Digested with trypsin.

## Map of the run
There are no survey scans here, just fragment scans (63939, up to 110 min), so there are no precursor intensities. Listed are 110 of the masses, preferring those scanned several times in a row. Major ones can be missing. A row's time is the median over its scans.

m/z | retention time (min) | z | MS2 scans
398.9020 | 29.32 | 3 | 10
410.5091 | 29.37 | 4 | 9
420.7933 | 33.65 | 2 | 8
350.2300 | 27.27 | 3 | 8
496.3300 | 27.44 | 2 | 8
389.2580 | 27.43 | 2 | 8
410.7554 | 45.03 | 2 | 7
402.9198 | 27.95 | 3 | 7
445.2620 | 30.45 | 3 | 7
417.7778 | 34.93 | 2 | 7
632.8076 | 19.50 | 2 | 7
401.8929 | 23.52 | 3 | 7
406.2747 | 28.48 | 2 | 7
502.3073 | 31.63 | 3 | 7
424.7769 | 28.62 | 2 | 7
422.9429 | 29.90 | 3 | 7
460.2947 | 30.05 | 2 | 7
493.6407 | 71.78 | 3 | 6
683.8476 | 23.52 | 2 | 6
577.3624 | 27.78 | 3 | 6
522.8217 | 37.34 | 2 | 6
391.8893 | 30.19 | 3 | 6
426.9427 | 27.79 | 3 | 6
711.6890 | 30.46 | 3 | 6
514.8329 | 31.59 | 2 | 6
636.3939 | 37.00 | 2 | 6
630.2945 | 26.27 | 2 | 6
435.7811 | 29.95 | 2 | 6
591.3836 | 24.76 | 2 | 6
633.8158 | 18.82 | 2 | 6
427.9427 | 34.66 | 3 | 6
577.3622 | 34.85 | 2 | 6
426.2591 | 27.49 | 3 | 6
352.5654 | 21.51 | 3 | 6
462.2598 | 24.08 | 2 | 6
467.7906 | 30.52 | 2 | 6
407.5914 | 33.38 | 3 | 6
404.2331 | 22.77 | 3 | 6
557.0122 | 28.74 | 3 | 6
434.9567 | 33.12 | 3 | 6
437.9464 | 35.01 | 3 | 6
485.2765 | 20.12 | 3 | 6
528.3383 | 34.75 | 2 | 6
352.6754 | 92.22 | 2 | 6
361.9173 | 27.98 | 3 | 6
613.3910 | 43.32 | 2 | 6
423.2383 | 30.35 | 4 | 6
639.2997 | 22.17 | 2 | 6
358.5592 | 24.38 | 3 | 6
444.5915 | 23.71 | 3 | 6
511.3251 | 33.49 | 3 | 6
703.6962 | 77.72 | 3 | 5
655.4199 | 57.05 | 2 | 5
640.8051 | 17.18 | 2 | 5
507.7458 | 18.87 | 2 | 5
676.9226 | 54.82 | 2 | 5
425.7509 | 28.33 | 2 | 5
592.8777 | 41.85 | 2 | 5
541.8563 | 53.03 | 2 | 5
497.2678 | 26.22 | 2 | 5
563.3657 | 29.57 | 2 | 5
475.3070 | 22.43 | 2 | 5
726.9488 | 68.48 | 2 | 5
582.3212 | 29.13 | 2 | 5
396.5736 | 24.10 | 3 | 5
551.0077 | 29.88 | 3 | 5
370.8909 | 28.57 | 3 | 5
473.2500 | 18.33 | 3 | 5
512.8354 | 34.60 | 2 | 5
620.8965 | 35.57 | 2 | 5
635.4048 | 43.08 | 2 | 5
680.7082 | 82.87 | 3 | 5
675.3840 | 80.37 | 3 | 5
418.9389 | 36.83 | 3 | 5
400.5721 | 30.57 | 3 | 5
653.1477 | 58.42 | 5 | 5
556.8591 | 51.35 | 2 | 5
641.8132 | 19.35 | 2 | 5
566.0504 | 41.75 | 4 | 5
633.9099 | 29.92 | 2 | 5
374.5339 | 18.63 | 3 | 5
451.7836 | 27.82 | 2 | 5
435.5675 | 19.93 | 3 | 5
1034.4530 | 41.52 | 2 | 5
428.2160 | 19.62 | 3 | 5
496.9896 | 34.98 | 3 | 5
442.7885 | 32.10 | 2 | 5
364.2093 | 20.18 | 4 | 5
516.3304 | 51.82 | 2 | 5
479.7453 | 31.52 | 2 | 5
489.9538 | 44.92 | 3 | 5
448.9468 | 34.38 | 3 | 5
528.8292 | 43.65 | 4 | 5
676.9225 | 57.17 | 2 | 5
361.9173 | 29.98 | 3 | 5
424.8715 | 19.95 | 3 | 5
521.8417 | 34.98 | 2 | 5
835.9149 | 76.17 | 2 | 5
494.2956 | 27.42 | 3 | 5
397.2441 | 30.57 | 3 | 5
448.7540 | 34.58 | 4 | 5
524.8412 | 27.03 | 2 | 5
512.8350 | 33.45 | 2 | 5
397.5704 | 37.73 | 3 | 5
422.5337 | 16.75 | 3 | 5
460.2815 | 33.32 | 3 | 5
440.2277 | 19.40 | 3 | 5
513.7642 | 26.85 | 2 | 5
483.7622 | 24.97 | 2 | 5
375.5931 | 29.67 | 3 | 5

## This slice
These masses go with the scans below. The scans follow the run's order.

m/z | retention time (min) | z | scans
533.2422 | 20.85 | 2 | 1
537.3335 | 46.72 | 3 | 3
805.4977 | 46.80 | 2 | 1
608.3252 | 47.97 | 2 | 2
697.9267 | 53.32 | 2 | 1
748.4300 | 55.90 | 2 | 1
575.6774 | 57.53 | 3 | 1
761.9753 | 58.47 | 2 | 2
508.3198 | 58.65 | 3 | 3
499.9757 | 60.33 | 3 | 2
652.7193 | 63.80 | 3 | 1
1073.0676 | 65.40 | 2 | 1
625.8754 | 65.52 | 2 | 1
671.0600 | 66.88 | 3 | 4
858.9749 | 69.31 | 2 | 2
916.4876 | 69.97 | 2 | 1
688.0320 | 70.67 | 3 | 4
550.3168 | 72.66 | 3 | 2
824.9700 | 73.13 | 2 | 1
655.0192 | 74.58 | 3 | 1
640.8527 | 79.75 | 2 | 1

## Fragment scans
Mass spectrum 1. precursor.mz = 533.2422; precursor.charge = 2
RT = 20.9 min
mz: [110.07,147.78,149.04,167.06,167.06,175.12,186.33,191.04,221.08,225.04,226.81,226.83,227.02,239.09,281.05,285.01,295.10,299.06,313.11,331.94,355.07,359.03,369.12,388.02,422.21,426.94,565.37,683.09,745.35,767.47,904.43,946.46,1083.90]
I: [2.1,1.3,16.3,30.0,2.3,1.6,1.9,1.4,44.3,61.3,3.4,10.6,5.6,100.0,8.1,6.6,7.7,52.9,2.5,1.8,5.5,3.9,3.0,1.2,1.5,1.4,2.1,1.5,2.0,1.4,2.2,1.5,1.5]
Ion assignments: none
Putative peptide: unknown

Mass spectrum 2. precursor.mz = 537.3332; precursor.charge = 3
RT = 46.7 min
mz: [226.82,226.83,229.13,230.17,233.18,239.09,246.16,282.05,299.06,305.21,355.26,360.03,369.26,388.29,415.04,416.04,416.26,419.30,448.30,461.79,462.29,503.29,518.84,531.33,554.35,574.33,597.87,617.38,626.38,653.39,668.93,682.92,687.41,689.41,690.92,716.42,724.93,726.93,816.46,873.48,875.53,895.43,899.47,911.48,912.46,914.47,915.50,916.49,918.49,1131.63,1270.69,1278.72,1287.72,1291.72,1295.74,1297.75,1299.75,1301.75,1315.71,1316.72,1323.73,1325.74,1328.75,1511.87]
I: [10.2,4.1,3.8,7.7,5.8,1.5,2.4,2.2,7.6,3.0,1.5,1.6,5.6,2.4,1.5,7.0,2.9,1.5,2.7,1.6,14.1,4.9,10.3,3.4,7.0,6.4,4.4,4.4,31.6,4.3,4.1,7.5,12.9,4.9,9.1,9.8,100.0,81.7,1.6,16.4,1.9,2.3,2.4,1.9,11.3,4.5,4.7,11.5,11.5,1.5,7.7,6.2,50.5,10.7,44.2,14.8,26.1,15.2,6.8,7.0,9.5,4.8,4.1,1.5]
Ion assignments: 246.16 is y(2), 416.26 is y(4), 503.29 is y(5), 574.33 is y(6), 687.41 is y(7), 816.46 is y(8), 873.48 is y(9), 369.26 is b(1) 2+, 462.29 is b(3) 2+, 518.84 is b(4) 2+, 554.35 is b(5) 2+, 597.87 is b(6) 2+, 626.38 is b(7) 2+, 682.92 is b(8) 2+, 229.13 is y(2)-NH3, 617.38 is b(7)-H2O 2+, 531.33 is precursor-H2O 3+, 305.21 is intact tag
Putative peptide: (+304.21)-K(+304.21)GEIASGIAR
How sure: near certain, 99%
Other candidates: n/a

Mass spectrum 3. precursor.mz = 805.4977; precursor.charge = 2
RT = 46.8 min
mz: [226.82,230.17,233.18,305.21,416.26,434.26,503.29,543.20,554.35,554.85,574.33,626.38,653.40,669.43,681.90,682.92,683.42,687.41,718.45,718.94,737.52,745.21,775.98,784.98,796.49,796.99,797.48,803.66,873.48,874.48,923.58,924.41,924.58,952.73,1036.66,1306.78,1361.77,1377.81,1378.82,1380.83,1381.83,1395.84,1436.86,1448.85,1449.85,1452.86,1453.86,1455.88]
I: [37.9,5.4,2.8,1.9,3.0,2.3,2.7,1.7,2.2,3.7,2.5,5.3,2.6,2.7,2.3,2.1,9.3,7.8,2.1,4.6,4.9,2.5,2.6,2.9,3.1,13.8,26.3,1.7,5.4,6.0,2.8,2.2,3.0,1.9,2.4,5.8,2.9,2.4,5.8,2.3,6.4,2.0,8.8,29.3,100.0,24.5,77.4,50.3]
The same neutral mass as scan 2, in a different charge state and at about the same time. Recurring here: scan 2's b(5) 2+, b(7) 2+, b(8) 2+, y(4), y(5), y(6), y(7) and y(9).
Ion assignments: 416.26 is y(4), 503.29 is y(5), 574.33 is y(6), 687.41 is y(7), 873.48 is y(9), 737.52 is b(1), 923.58 is b(3), 1036.66 is b(4), 554.35 is b(5) 2+, 626.38 is b(7) 2+, 682.92 is b(8) 2+, 796.49 is precursor-H2O 2+, 796.99 is precursor-NH3 2+, 305.21 is intact tag, 924.58 is b(3) isotope
Putative peptide: (+304.21)-K(+304.21)GEIASGIAR
How sure: very likely, 90%
Other candidates: n/a

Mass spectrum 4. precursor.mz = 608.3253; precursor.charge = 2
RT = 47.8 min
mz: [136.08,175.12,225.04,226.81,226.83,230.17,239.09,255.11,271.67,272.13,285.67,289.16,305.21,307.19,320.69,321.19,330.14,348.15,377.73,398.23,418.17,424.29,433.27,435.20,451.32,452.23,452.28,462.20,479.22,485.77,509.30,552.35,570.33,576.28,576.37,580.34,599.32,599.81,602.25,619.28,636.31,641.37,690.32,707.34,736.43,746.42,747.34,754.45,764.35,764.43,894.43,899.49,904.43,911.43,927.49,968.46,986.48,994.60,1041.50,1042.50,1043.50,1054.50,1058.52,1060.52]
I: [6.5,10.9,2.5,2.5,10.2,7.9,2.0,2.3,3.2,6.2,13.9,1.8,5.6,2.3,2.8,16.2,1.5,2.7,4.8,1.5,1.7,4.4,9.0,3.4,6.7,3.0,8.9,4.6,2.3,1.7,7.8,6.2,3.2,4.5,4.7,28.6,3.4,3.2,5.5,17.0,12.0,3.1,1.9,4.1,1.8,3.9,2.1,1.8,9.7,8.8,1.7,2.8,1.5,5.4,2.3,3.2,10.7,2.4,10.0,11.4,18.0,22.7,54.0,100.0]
Ion assignments: 175.12 is y(1), 289.16 is y(2), 452.23 is y(3), 636.31 is y(5), 707.34 is y(6), 452.28 is b(1), 509.30 is b(2), 580.34 is b(3), 764.43 is b(5), 927.49 is b(6), 272.13 is y(2)-NH3, 435.20 is y(3)-NH3, 619.28 is y(5)-NH3, 690.32 is y(6)-NH3, 747.34 is y(7)-NH3, 746.42 is b(5)-H2O, 424.29 is a(1), 552.35 is a(3), 736.43 is a(5), 899.49 is a(6), 599.32 is precursor-H2O 2+, 599.81 is precursor-NH3 2+, 330.14 is int PSY-H2O, 348.15 is int PSY, 462.20 is int PSYN, 136.08 is imm(Y), 305.21 is intact tag
Putative peptide: (+304.21)-FGAPSYNR
How sure: near certain, 99%
Other candidates: n/a

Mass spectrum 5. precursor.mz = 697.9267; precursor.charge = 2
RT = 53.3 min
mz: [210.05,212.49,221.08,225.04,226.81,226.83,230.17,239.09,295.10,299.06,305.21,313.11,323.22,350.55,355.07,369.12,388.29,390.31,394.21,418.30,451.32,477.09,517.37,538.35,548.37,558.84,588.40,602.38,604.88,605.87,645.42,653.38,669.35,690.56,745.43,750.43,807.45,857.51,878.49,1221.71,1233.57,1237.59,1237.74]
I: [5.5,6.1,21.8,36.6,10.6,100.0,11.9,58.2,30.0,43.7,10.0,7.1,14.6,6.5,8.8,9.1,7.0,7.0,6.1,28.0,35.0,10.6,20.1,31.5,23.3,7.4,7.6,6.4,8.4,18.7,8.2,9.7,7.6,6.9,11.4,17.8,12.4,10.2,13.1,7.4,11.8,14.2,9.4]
Ion assignments: 451.32 is y(1), 538.35 is y(2), 653.38 is y(3), 750.43 is y(4), 807.45 is y(5), 878.49 is y(6), 418.30 is b(1), 517.37 is b(2), 588.40 is b(3), 645.42 is b(4), 857.51 is b(6), 390.31 is a(1), 305.21 is intact tag
Putative peptide: (+304.21)-LVAGPN(+0.98)SK(+304.21)
How sure: near certain, 99%
Other candidates: n/a

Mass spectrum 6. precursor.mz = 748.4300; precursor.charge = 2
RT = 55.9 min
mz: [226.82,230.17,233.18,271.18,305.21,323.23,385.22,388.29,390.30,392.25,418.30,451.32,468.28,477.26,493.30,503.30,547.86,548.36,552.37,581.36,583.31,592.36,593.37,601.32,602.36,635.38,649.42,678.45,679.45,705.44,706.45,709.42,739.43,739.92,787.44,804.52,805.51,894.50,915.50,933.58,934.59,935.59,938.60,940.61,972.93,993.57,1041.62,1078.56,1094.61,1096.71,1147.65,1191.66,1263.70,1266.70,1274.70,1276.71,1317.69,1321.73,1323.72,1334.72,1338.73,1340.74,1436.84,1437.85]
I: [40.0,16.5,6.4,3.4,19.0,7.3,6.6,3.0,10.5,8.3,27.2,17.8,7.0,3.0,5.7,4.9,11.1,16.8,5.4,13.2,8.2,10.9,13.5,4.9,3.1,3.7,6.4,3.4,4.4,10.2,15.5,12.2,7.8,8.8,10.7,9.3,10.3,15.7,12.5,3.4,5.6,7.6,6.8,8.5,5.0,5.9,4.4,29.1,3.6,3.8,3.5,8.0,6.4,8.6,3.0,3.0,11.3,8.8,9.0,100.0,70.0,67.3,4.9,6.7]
Ion assignments: 503.30 is y(4), 602.36 is y(5), 787.44 is y(7), 915.50 is y(8), 1078.56 is y(9), 418.30 is b(1), 581.36 is b(2), 709.42 is b(3), 894.50 is b(5), 993.57 is b(6), 1094.61 is b(7), 1321.73 is b(9), 271.18 is y(2)-NH3, 385.22 is y(3)-NH3, 390.30 is a(1), 739.43 is precursor-H2O 2+, 739.92 is precursor-NH3 2+, 305.21 is intact tag
Putative peptide: (+304.21)-LYQGQVTNLR
How sure: very likely, 95%
Other candidates: n/a

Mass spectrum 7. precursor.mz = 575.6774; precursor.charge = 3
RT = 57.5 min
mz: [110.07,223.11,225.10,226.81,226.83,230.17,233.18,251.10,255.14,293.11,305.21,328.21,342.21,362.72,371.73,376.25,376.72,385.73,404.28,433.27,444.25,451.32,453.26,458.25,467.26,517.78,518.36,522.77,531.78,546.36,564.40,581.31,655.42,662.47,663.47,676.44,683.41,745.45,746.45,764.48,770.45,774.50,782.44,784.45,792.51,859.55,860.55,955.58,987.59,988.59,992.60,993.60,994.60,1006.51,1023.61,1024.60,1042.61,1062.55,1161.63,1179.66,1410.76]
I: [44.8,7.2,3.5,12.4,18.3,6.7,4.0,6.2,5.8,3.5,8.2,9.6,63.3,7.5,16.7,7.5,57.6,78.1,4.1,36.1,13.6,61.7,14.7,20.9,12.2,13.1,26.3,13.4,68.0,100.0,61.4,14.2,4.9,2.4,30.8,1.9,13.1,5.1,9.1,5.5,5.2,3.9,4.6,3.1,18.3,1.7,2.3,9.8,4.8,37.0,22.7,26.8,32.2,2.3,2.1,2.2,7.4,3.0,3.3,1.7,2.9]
Ion assignments: 451.32 is y(1), 564.40 is y(2), 663.47 is y(3), 792.51 is y(4), 955.58 is y(5), 1042.61 is y(6), 1179.66 is y(7), 376.25 is b(1), 433.27 is b(2), 546.36 is b(3), 683.41 is b(4), 342.21 is b(4) 2+, 770.45 is b(5), 385.73 is b(5) 2+, 467.26 is b(6) 2+, 1062.55 is b(7), 531.78 is b(7) 2+, 1161.63 is b(8), 581.31 is b(8) 2+, 774.50 is y(4)-H2O, 1024.60 is y(6)-H2O, 376.72 is b(5)-H2O 2+, 458.25 is b(6)-H2O 2+, 522.77 is b(7)-H2O 2+, 518.36 is a(3), 655.42 is a(4), 223.11 is int SY-CO, 225.10 is int HS, 251.10 is int SY, 293.11 is int YE, 110.07 is imm(H), 305.21 is intact tag
Putative peptide: (+304.21)-AGIHSYEVLK(+304.21)
How sure: near certain, 99%
Other candidates: n/a

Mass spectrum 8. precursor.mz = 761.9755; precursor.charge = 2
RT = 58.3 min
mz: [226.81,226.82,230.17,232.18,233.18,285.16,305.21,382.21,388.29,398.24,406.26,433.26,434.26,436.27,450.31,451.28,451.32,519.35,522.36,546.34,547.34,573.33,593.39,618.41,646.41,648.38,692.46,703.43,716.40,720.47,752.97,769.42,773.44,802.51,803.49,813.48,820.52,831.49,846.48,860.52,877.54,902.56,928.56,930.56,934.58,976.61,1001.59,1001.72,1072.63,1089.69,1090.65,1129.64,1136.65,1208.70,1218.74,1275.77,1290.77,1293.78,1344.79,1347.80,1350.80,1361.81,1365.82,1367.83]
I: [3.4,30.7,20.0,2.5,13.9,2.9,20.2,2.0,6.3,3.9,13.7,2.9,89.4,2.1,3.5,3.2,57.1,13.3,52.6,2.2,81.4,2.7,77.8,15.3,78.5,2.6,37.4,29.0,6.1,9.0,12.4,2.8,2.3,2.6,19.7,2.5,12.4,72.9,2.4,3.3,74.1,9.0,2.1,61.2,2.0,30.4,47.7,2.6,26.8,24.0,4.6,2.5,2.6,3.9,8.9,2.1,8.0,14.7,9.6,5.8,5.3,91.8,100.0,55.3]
Ion assignments: 451.32 is y(1), 522.36 is y(2), 593.39 is y(3), 692.46 is y(4), 820.52 is y(5), 877.54 is y(6), 976.61 is y(7), 1089.69 is y(8), 434.26 is b(1), 547.34 is b(2), 646.41 is b(3), 703.43 is b(4), 831.49 is b(5), 930.56 is b(6), 1001.59 is b(7), 1072.63 is b(8), 803.49 is y(5)-NH3, 860.52 is y(6)-NH3, 813.48 is b(5)-H2O, 406.26 is a(1), 519.35 is a(2), 618.41 is a(3), 902.56 is a(6), 752.97 is precursor-H2O 2+, 285.16 is int VGQ, 398.24 is int LVGQ, 305.21 is intact tag
Putative peptide: (+304.21)-ELVGQVAAK(+304.21)
How sure: near certain, 99%
Other candidates: n/a

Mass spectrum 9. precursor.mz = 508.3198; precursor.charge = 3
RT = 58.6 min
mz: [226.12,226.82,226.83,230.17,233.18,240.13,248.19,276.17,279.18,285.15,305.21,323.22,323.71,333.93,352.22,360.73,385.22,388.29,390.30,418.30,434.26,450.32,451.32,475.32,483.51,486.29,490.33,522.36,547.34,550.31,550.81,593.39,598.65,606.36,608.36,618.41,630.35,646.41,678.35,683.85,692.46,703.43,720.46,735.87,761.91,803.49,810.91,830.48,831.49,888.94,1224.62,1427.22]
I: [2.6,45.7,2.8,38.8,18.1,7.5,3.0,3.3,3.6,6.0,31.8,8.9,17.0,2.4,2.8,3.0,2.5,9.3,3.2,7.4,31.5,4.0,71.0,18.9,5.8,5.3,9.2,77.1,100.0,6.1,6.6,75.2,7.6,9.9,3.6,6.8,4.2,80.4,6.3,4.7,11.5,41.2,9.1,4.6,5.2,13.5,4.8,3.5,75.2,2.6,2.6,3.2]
Same neutral mass as scan 8, at another charge and at about the same time. Recurring here: scan 8's b(2), b(3), b(4), b(5), y(1), y(2), y(3) and y(4).
Ion assignments: 451.32 is y(1), 522.36 is y(2), 593.39 is y(3), 692.46 is y(4), 434.26 is b(1), 547.34 is b(2), 646.41 is b(3), 703.43 is b(4), 831.49 is b(5), 803.49 is y(5)-NH3, 618.41 is a(3), 285.15 is int VGQ, 305.21 is intact tag
Putative peptide: (+304.21)-ELVGQVAAK(+304.21)
How sure: near certain, 99%
Other candidates: n/a

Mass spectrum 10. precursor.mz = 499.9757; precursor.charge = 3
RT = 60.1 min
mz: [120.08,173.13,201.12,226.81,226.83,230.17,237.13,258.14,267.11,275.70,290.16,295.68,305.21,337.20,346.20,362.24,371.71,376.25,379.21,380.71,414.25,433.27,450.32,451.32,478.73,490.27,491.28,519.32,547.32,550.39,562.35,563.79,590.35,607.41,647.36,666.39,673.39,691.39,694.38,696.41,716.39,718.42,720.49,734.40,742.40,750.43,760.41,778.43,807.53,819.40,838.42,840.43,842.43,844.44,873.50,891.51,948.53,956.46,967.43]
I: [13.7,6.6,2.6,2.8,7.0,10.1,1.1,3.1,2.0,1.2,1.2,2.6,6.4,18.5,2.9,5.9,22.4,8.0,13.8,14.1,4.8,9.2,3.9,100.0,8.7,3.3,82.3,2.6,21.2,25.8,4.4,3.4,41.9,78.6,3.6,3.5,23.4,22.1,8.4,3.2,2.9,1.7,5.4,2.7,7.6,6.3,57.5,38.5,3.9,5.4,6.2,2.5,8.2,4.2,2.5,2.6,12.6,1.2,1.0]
Ion assignments: 451.32 is y(1), 550.39 is y(2), 275.70 is y(2) 2+, 607.41 is y(3), 720.49 is y(4), 807.53 is y(5), 376.25 is b(1), 491.28 is b(2), 590.35 is b(3), 691.39 is b(4), 778.43 is b(5), 891.51 is b(6), 948.53 is b(7), 673.39 is b(4)-H2O, 760.41 is b(5)-H2O, 873.50 is b(6)-H2O, 562.35 is a(3), 750.43 is a(5), 173.13 is int VT-CO, 201.12 is int VT, 258.14 is int SLG, 305.21 is intact tag
Putative peptide: (+304.21)-ADVTSLGVK(+304.21)
How sure: near certain, 99%
Other candidates: n/a

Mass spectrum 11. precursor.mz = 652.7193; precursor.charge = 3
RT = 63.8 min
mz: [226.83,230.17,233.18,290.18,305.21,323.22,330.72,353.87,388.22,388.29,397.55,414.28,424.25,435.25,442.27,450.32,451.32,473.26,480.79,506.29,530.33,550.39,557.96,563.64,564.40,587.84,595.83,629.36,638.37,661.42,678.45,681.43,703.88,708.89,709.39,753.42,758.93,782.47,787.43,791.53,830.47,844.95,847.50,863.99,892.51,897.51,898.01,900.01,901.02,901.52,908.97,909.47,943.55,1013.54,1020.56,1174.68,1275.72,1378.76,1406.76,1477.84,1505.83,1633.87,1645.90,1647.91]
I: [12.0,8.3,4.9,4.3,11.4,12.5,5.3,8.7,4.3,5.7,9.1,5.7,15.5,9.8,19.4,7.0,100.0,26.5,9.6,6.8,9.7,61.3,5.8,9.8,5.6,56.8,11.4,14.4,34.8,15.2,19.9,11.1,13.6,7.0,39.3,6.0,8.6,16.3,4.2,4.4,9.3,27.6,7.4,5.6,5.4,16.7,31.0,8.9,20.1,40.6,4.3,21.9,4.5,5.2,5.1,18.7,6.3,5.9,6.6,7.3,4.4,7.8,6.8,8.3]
Ion assignments: 451.32 is y(1), 550.39 is y(2), 681.43 is y(3), 782.47 is y(4), 897.51 is y(5), 847.50 is b(5), 424.25 is b(5) 2+, 480.79 is b(6) 2+, 530.33 is b(7) 2+, 1174.68 is b(8), 587.84 is b(8) 2+, 1275.72 is b(9), 638.37 is b(9) 2+, 1406.76 is b(10), 703.88 is b(10) 2+, 1505.83 is b(11), 753.42 is b(11) 2+, 1378.76 is y(10)-H2O, 830.47 is b(5)-NH3, 943.55 is b(6)-NH3, 629.36 is b(9)-H2O 2+, 1477.84 is a(11), 305.21 is intact tag
Putative peptide: (+304.21)-VRGTEIVDTMVK(+304.21)
How sure: near certain, 99%
Other candidates: n/a

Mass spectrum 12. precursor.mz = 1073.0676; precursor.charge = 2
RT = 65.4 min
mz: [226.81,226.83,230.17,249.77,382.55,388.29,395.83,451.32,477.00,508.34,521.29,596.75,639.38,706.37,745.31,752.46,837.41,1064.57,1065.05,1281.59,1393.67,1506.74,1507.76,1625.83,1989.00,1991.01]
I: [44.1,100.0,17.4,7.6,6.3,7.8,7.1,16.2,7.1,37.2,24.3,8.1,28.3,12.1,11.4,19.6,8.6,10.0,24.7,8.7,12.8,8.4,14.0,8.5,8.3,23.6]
Ion assignments: 451.32 is y(1), 508.34 is y(2), 639.38 is y(3), 752.46 is y(4), 521.29 is b(2), 706.37 is b(4), 837.41 is b(5), 1393.67 is b(10), 1506.74 is b(11), 1507.76 is b(11) isotope
Putative peptide: (+304.21)-TDGQMTNNNLLMGK(+304.21)
How sure: near certain, 99%
Other candidates: n/a

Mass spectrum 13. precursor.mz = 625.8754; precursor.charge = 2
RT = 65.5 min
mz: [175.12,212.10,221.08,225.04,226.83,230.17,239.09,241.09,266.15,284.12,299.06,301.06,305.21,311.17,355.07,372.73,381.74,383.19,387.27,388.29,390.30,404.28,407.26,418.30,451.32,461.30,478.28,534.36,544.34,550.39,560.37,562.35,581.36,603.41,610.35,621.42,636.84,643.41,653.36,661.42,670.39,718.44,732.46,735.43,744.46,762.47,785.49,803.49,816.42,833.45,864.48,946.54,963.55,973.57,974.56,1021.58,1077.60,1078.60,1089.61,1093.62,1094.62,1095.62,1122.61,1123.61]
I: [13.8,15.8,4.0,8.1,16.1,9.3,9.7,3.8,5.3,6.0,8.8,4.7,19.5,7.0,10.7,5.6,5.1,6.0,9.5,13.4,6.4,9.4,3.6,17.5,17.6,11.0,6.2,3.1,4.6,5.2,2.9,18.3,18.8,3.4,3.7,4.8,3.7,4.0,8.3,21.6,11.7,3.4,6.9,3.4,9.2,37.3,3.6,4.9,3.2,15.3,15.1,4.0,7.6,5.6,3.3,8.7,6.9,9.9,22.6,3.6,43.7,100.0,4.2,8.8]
Ion assignments: 175.12 is y(1), 387.27 is y(3), 670.39 is y(6), 833.45 is y(7), 418.30 is b(1), 581.36 is b(2), 735.43 is b(4), 864.48 is b(5), 963.55 is b(6), 653.36 is y(6)-NH3, 816.42 is y(7)-NH3, 390.30 is a(1), 305.21 is intact tag
Putative peptide: (+304.21)-IYPGQ(+0.98)VLR
How sure: near certain, 99%
Other candidates: n/a

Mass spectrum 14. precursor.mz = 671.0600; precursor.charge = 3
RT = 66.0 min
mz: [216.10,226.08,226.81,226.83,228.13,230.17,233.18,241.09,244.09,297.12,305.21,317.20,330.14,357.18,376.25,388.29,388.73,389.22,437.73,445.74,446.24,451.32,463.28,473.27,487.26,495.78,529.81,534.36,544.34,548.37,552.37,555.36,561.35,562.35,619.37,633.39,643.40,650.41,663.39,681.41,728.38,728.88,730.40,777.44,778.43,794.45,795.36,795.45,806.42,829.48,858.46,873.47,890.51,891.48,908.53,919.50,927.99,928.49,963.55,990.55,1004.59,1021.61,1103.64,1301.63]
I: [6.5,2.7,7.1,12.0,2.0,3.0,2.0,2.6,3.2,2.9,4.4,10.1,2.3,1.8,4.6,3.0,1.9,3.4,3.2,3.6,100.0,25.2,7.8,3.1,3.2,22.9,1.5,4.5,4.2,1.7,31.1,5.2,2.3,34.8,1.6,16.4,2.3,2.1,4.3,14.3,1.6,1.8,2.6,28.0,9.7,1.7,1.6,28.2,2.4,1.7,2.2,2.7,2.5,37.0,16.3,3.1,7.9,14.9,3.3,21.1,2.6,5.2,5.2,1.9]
Ion assignments: 451.32 is y(1), 552.37 is y(2), 681.41 is y(3), 795.45 is y(4), 908.53 is y(5), 1021.61 is y(6), 376.25 is b(1), 463.28 is b(2), 562.35 is b(3), 777.44 is b(5), 891.48 is b(6), 990.55 is b(7), 1103.64 is b(8), 663.39 is y(3)-H2O, 778.43 is y(4)-NH3, 389.22 is y(4)-H2O 2+, 1004.59 is y(6)-NH3, 544.34 is b(3)-H2O, 873.47 is b(6)-H2O, 534.36 is a(3), 216.10 is int SQ, 226.08 is int NE-H2O, 228.13 is int LN, 244.09 is int NE, 330.14 is int SQN, 357.18 is int LNE, 305.21 is intact tag
Putative peptide: (+304.21)-ASVSQNVILNETK(+304.21)
How sure: near certain, 99%
Other candidates: n/a

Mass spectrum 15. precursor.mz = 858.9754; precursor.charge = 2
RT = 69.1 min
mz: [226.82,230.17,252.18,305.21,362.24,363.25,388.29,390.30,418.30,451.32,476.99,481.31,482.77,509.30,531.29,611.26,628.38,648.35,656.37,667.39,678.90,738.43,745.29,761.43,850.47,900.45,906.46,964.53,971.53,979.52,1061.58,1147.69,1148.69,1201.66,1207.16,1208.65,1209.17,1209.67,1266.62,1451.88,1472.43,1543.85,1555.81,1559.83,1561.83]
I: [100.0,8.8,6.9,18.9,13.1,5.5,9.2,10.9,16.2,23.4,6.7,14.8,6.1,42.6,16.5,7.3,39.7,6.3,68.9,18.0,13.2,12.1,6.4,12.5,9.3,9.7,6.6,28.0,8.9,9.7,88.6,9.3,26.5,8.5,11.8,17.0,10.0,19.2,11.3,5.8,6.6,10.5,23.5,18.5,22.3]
Ion assignments: 451.32 is y(1), 667.39 is y(3), 738.43 is y(4), 964.53 is y(6), 482.77 is y(6) 2+, 1061.58 is y(7), 531.29 is y(7) 2+, 1208.65 is y(8), 362.24 is b(1), 509.30 is b(2), 656.37 is b(3), 850.47 is b(5), 979.52 is b(6), 1266.62 is b(9), 481.31 is a(2), 628.38 is a(3), 611.26 is int PPEASE, 305.21 is intact tag
Putative peptide: (+304.21)-GFFPPEASEK(+304.21)
How sure: near certain, 99%
Other candidates: n/a

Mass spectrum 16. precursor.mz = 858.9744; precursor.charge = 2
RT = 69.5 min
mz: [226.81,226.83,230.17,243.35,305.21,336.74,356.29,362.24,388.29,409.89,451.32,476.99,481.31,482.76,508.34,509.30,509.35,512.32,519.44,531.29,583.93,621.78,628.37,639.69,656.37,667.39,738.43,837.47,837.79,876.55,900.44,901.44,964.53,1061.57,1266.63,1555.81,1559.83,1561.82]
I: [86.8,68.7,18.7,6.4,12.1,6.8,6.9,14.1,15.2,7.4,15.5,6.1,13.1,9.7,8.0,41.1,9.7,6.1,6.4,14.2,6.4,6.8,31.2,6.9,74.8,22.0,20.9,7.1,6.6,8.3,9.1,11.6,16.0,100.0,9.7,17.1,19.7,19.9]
The same precursor as scan 15 and at about the same time. The peaks in common include scan 15's b(9), y(1), y(3), y(4), y(6), y(6) 2+, y(7) and y(7) 2+.
Ion assignments: 451.32 is y(1), 667.39 is y(3), 738.43 is y(4), 964.53 is y(6), 482.76 is y(6) 2+, 1061.57 is y(7), 531.29 is y(7) 2+, 362.24 is b(1), 509.30 is b(2), 656.37 is b(3), 1266.63 is b(9), 481.31 is a(2), 628.37 is a(3), 305.21 is intact tag
Putative peptide: (+304.21)-GFFPPEASEK(+304.21)
How sure: near certain, 99%
Other candidates: n/a

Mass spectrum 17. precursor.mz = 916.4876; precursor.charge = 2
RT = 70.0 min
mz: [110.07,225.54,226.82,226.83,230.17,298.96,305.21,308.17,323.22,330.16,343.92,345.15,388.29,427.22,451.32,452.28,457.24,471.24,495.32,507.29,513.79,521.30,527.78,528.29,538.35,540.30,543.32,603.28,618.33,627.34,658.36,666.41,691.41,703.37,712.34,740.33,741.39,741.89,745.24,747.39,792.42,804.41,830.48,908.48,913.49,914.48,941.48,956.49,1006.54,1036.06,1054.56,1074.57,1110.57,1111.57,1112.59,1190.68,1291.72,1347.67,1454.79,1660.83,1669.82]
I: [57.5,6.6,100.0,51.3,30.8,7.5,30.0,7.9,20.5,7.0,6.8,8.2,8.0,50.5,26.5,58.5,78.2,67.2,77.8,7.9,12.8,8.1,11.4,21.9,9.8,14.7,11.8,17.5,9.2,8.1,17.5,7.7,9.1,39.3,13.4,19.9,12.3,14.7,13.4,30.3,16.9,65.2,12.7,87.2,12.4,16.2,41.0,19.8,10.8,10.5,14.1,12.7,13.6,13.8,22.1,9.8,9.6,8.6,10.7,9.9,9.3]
Ion assignments: none
Putative peptide: no confident match

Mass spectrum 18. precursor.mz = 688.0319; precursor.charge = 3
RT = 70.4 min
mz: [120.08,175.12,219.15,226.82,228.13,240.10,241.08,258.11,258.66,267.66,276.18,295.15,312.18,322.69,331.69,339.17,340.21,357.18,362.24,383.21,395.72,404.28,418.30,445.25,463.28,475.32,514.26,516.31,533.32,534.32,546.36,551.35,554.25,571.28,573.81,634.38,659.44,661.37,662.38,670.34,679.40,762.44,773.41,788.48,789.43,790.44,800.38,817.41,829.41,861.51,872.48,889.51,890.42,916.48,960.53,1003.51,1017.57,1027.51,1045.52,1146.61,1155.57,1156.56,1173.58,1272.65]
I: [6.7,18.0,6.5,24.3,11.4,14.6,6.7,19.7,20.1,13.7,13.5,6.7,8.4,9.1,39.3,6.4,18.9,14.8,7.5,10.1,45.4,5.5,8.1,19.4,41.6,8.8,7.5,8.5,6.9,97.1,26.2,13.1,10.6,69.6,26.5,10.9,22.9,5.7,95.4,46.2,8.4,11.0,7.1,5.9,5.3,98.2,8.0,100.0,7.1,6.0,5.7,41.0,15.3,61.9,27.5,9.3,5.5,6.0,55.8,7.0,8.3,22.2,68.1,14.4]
Ion assignments: 175.12 is y(1), 312.18 is y(2), 383.21 is y(3), 514.26 is y(4), 571.28 is y(5), 670.34 is y(6), 817.41 is y(7), 916.48 is y(8), 1045.52 is y(9), 1173.58 is y(10), 1272.65 is y(11), 362.24 is b(1), 463.28 is b(2), 534.32 is b(3), 662.38 is b(4), 790.44 is b(5), 889.51 is b(6), 1017.57 is b(7), 1146.61 is b(8), 295.15 is y(2)-NH3, 554.25 is y(5)-NH3, 800.38 is y(7)-NH3, 1027.51 is y(9)-H2O, 1155.57 is y(10)-H2O, 1156.56 is y(10)-NH3, 516.31 is b(3)-H2O, 773.41 is b(5)-NH3, 872.48 is b(6)-NH3, 634.38 is a(4), 762.44 is a(5), 861.51 is a(6), 228.13 is int QV, 240.10 is int QE-H2O, 258.11 is int QE, 339.17 is int VQE-H2O, 357.18 is int VQE, 120.08 is imm(F)
Putative peptide: (+304.21)-GTAQQVQEVFVGMAHR
How sure: near certain, 99%
Other candidates: n/a

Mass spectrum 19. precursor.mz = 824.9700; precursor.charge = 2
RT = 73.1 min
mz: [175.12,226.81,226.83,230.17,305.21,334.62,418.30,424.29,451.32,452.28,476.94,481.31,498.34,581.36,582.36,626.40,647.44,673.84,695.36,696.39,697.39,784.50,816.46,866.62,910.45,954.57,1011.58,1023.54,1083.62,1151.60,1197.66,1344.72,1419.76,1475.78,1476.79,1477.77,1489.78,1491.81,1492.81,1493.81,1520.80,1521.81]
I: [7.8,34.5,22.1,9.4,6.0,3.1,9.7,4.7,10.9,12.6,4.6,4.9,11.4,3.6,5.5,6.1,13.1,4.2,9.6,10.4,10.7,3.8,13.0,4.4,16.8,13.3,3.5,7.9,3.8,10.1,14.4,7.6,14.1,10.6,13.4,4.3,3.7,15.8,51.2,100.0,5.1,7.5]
Ion assignments: 175.12 is y(1), 498.34 is y(4), 626.40 is y(5), 954.57 is y(8), 1083.62 is y(9), 1197.66 is y(10), 452.28 is b(1), 695.36 is b(3), 910.45 is b(5), 1023.54 is b(6), 1151.60 is b(7), 481.31 is y(4)-NH3, 1344.72 is b(9)-NH3, 424.29 is a(1), 816.46 is precursor-NH3 2+, 305.21 is intact tag
Putative peptide: (+304.21)-FNESQIQPLLR
How sure: near certain, 99%
Other candidates: n/a

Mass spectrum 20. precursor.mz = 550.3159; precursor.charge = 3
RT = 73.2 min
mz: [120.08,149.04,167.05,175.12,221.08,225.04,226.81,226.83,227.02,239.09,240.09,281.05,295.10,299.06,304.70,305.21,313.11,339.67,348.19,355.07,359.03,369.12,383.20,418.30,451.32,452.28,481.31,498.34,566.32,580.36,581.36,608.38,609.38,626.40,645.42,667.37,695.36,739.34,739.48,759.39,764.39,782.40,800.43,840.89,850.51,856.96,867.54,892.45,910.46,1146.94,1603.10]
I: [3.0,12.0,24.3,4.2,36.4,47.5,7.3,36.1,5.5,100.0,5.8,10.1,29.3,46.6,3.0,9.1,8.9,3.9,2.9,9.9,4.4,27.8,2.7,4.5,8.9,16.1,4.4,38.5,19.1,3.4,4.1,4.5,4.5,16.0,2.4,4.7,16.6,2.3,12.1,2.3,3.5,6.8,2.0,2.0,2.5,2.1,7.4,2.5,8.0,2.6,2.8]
The same neutral mass as scan 19, at another charge and at about the same time. Recurring here: that scan's b(1), b(3), b(5), y(1), y(4) and y(5).
Ion assignments: 175.12 is y(1), 498.34 is y(4), 626.40 is y(5), 739.48 is y(6), 867.54 is y(7), 452.28 is b(1), 566.32 is b(2), 695.36 is b(3), 782.40 is b(4), 910.46 is b(5), 481.31 is y(4)-NH3, 850.51 is y(7)-NH3, 764.39 is b(4)-H2O, 892.45 is b(5)-H2O, 667.37 is a(3), 120.08 is imm(F), 305.21 is intact tag
Putative peptide: (+304.21)-FNESQIQPLLR
How sure: near certain, 99%
Other candidates: n/a

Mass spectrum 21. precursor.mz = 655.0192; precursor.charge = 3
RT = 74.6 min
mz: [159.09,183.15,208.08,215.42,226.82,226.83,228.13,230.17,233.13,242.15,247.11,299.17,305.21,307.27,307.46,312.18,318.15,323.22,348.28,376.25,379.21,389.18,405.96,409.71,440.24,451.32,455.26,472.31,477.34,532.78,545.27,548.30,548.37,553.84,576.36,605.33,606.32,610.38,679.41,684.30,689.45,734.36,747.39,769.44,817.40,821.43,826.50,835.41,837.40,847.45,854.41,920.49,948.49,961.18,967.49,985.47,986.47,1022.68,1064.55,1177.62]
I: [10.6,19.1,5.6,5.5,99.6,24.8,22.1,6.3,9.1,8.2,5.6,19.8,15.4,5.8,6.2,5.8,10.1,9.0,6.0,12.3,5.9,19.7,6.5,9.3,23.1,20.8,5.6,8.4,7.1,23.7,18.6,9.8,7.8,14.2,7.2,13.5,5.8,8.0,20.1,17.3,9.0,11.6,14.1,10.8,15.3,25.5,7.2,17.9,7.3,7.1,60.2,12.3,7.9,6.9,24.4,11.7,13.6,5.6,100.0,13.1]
Ion assignments: 312.18 is y(2), 440.24 is y(3), 684.30 is y(5), 854.41 is y(7), 967.49 is y(8), 1064.55 is y(9), 532.78 is y(9) 2+, 1177.62 is y(10), 228.13 is b(2), 299.17 is b(3), 545.27 is b(5), 318.15 is int AVM(+15.99), 389.18 is int M(+15.99)IQ
Putative peptide: LNAVM(+15.99)IQIPIGLEDQHR
How sure: near certain, 99%
Other candidates: n/a

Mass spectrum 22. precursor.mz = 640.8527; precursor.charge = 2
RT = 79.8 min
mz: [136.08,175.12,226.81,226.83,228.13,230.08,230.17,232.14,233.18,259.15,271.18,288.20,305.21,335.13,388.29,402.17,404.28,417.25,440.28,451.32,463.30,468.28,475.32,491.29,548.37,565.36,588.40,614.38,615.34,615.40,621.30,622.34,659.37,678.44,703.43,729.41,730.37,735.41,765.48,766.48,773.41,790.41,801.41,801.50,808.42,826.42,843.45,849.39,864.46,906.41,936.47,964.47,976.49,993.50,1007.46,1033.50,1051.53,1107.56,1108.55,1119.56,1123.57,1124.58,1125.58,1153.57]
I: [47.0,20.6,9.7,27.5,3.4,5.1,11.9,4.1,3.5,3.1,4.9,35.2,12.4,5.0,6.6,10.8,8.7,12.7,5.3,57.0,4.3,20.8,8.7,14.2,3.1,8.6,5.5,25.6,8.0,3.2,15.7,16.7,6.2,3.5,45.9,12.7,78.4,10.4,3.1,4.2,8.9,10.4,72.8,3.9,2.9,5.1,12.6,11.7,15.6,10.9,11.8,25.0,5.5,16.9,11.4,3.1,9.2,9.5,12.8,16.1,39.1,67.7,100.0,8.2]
Ion assignments: 175.12 is y(1), 288.20 is y(2), 417.25 is y(3), 659.37 is y(5), 790.41 is y(6), 491.29 is b(1), 622.34 is b(2), 735.41 is b(3), 864.46 is b(4), 993.50 is b(5), 271.18 is y(2)-NH3, 463.30 is a(1), 305.21 is intact tag
Putative peptide: (+304.21)-WMIEELR
How sure: near certain, 99%
Other candidates: n/a
Probably co-isolated: (+304.21)-YFDAYLNDYK(+304.21)/3 at m/z 640.67, with 451.32 is y(1), 614.38 is y(2), 615.34 is b(2), 729.41 is y(3), 730.37 is b(3), 801.41 is b(4), 843.45 is y(4), 964.47 is b(5)

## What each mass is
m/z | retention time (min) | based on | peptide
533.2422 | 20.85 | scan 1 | no label
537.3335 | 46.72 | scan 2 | (+304.21)-K(+304.21)GEIASGIAR
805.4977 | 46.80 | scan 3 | (+304.21)-K(+304.21)GEIASGIAR
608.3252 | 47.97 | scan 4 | (+304.21)-FGAPSYNR
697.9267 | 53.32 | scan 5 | (+304.21)-LVAGPN(+0.98)SK(+304.21)
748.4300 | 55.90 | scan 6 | (+304.21)-LYQGQVTNLR
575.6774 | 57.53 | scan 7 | (+304.21)-AGIHSYEVLK(+304.21)
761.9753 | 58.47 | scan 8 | (+304.21)-ELVGQVAAK(+304.21)
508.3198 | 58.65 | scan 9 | (+304.21)-ELVGQVAAK(+304.21)
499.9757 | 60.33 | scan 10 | (+304.21)-ADVTSLGVK(+304.21)
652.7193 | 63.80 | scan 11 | (+304.21)-VRGTEIVDTMVK(+304.21)
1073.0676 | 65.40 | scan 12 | (+304.21)-TDGQMTNNNLLMGK(+304.21)
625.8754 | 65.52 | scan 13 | (+304.21)-IYPGQ(+0.98)VLR
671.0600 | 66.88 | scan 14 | (+304.21)-ASVSQNVILNETK(+304.21)
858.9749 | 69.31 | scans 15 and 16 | (+304.21)-GFFPPEASEK(+304.21)
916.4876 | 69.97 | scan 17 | no label
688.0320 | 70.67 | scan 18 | (+304.21)-GTAQQVQEVFVGMAHR
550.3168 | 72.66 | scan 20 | (+304.21)-FNESQIQPLLR
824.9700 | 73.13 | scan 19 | (+304.21)-FNESQIQPLLR
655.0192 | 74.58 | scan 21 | LNAVM(+15.99)IQIPIGLEDQHR
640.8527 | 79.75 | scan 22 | (+304.21)-WMIEELR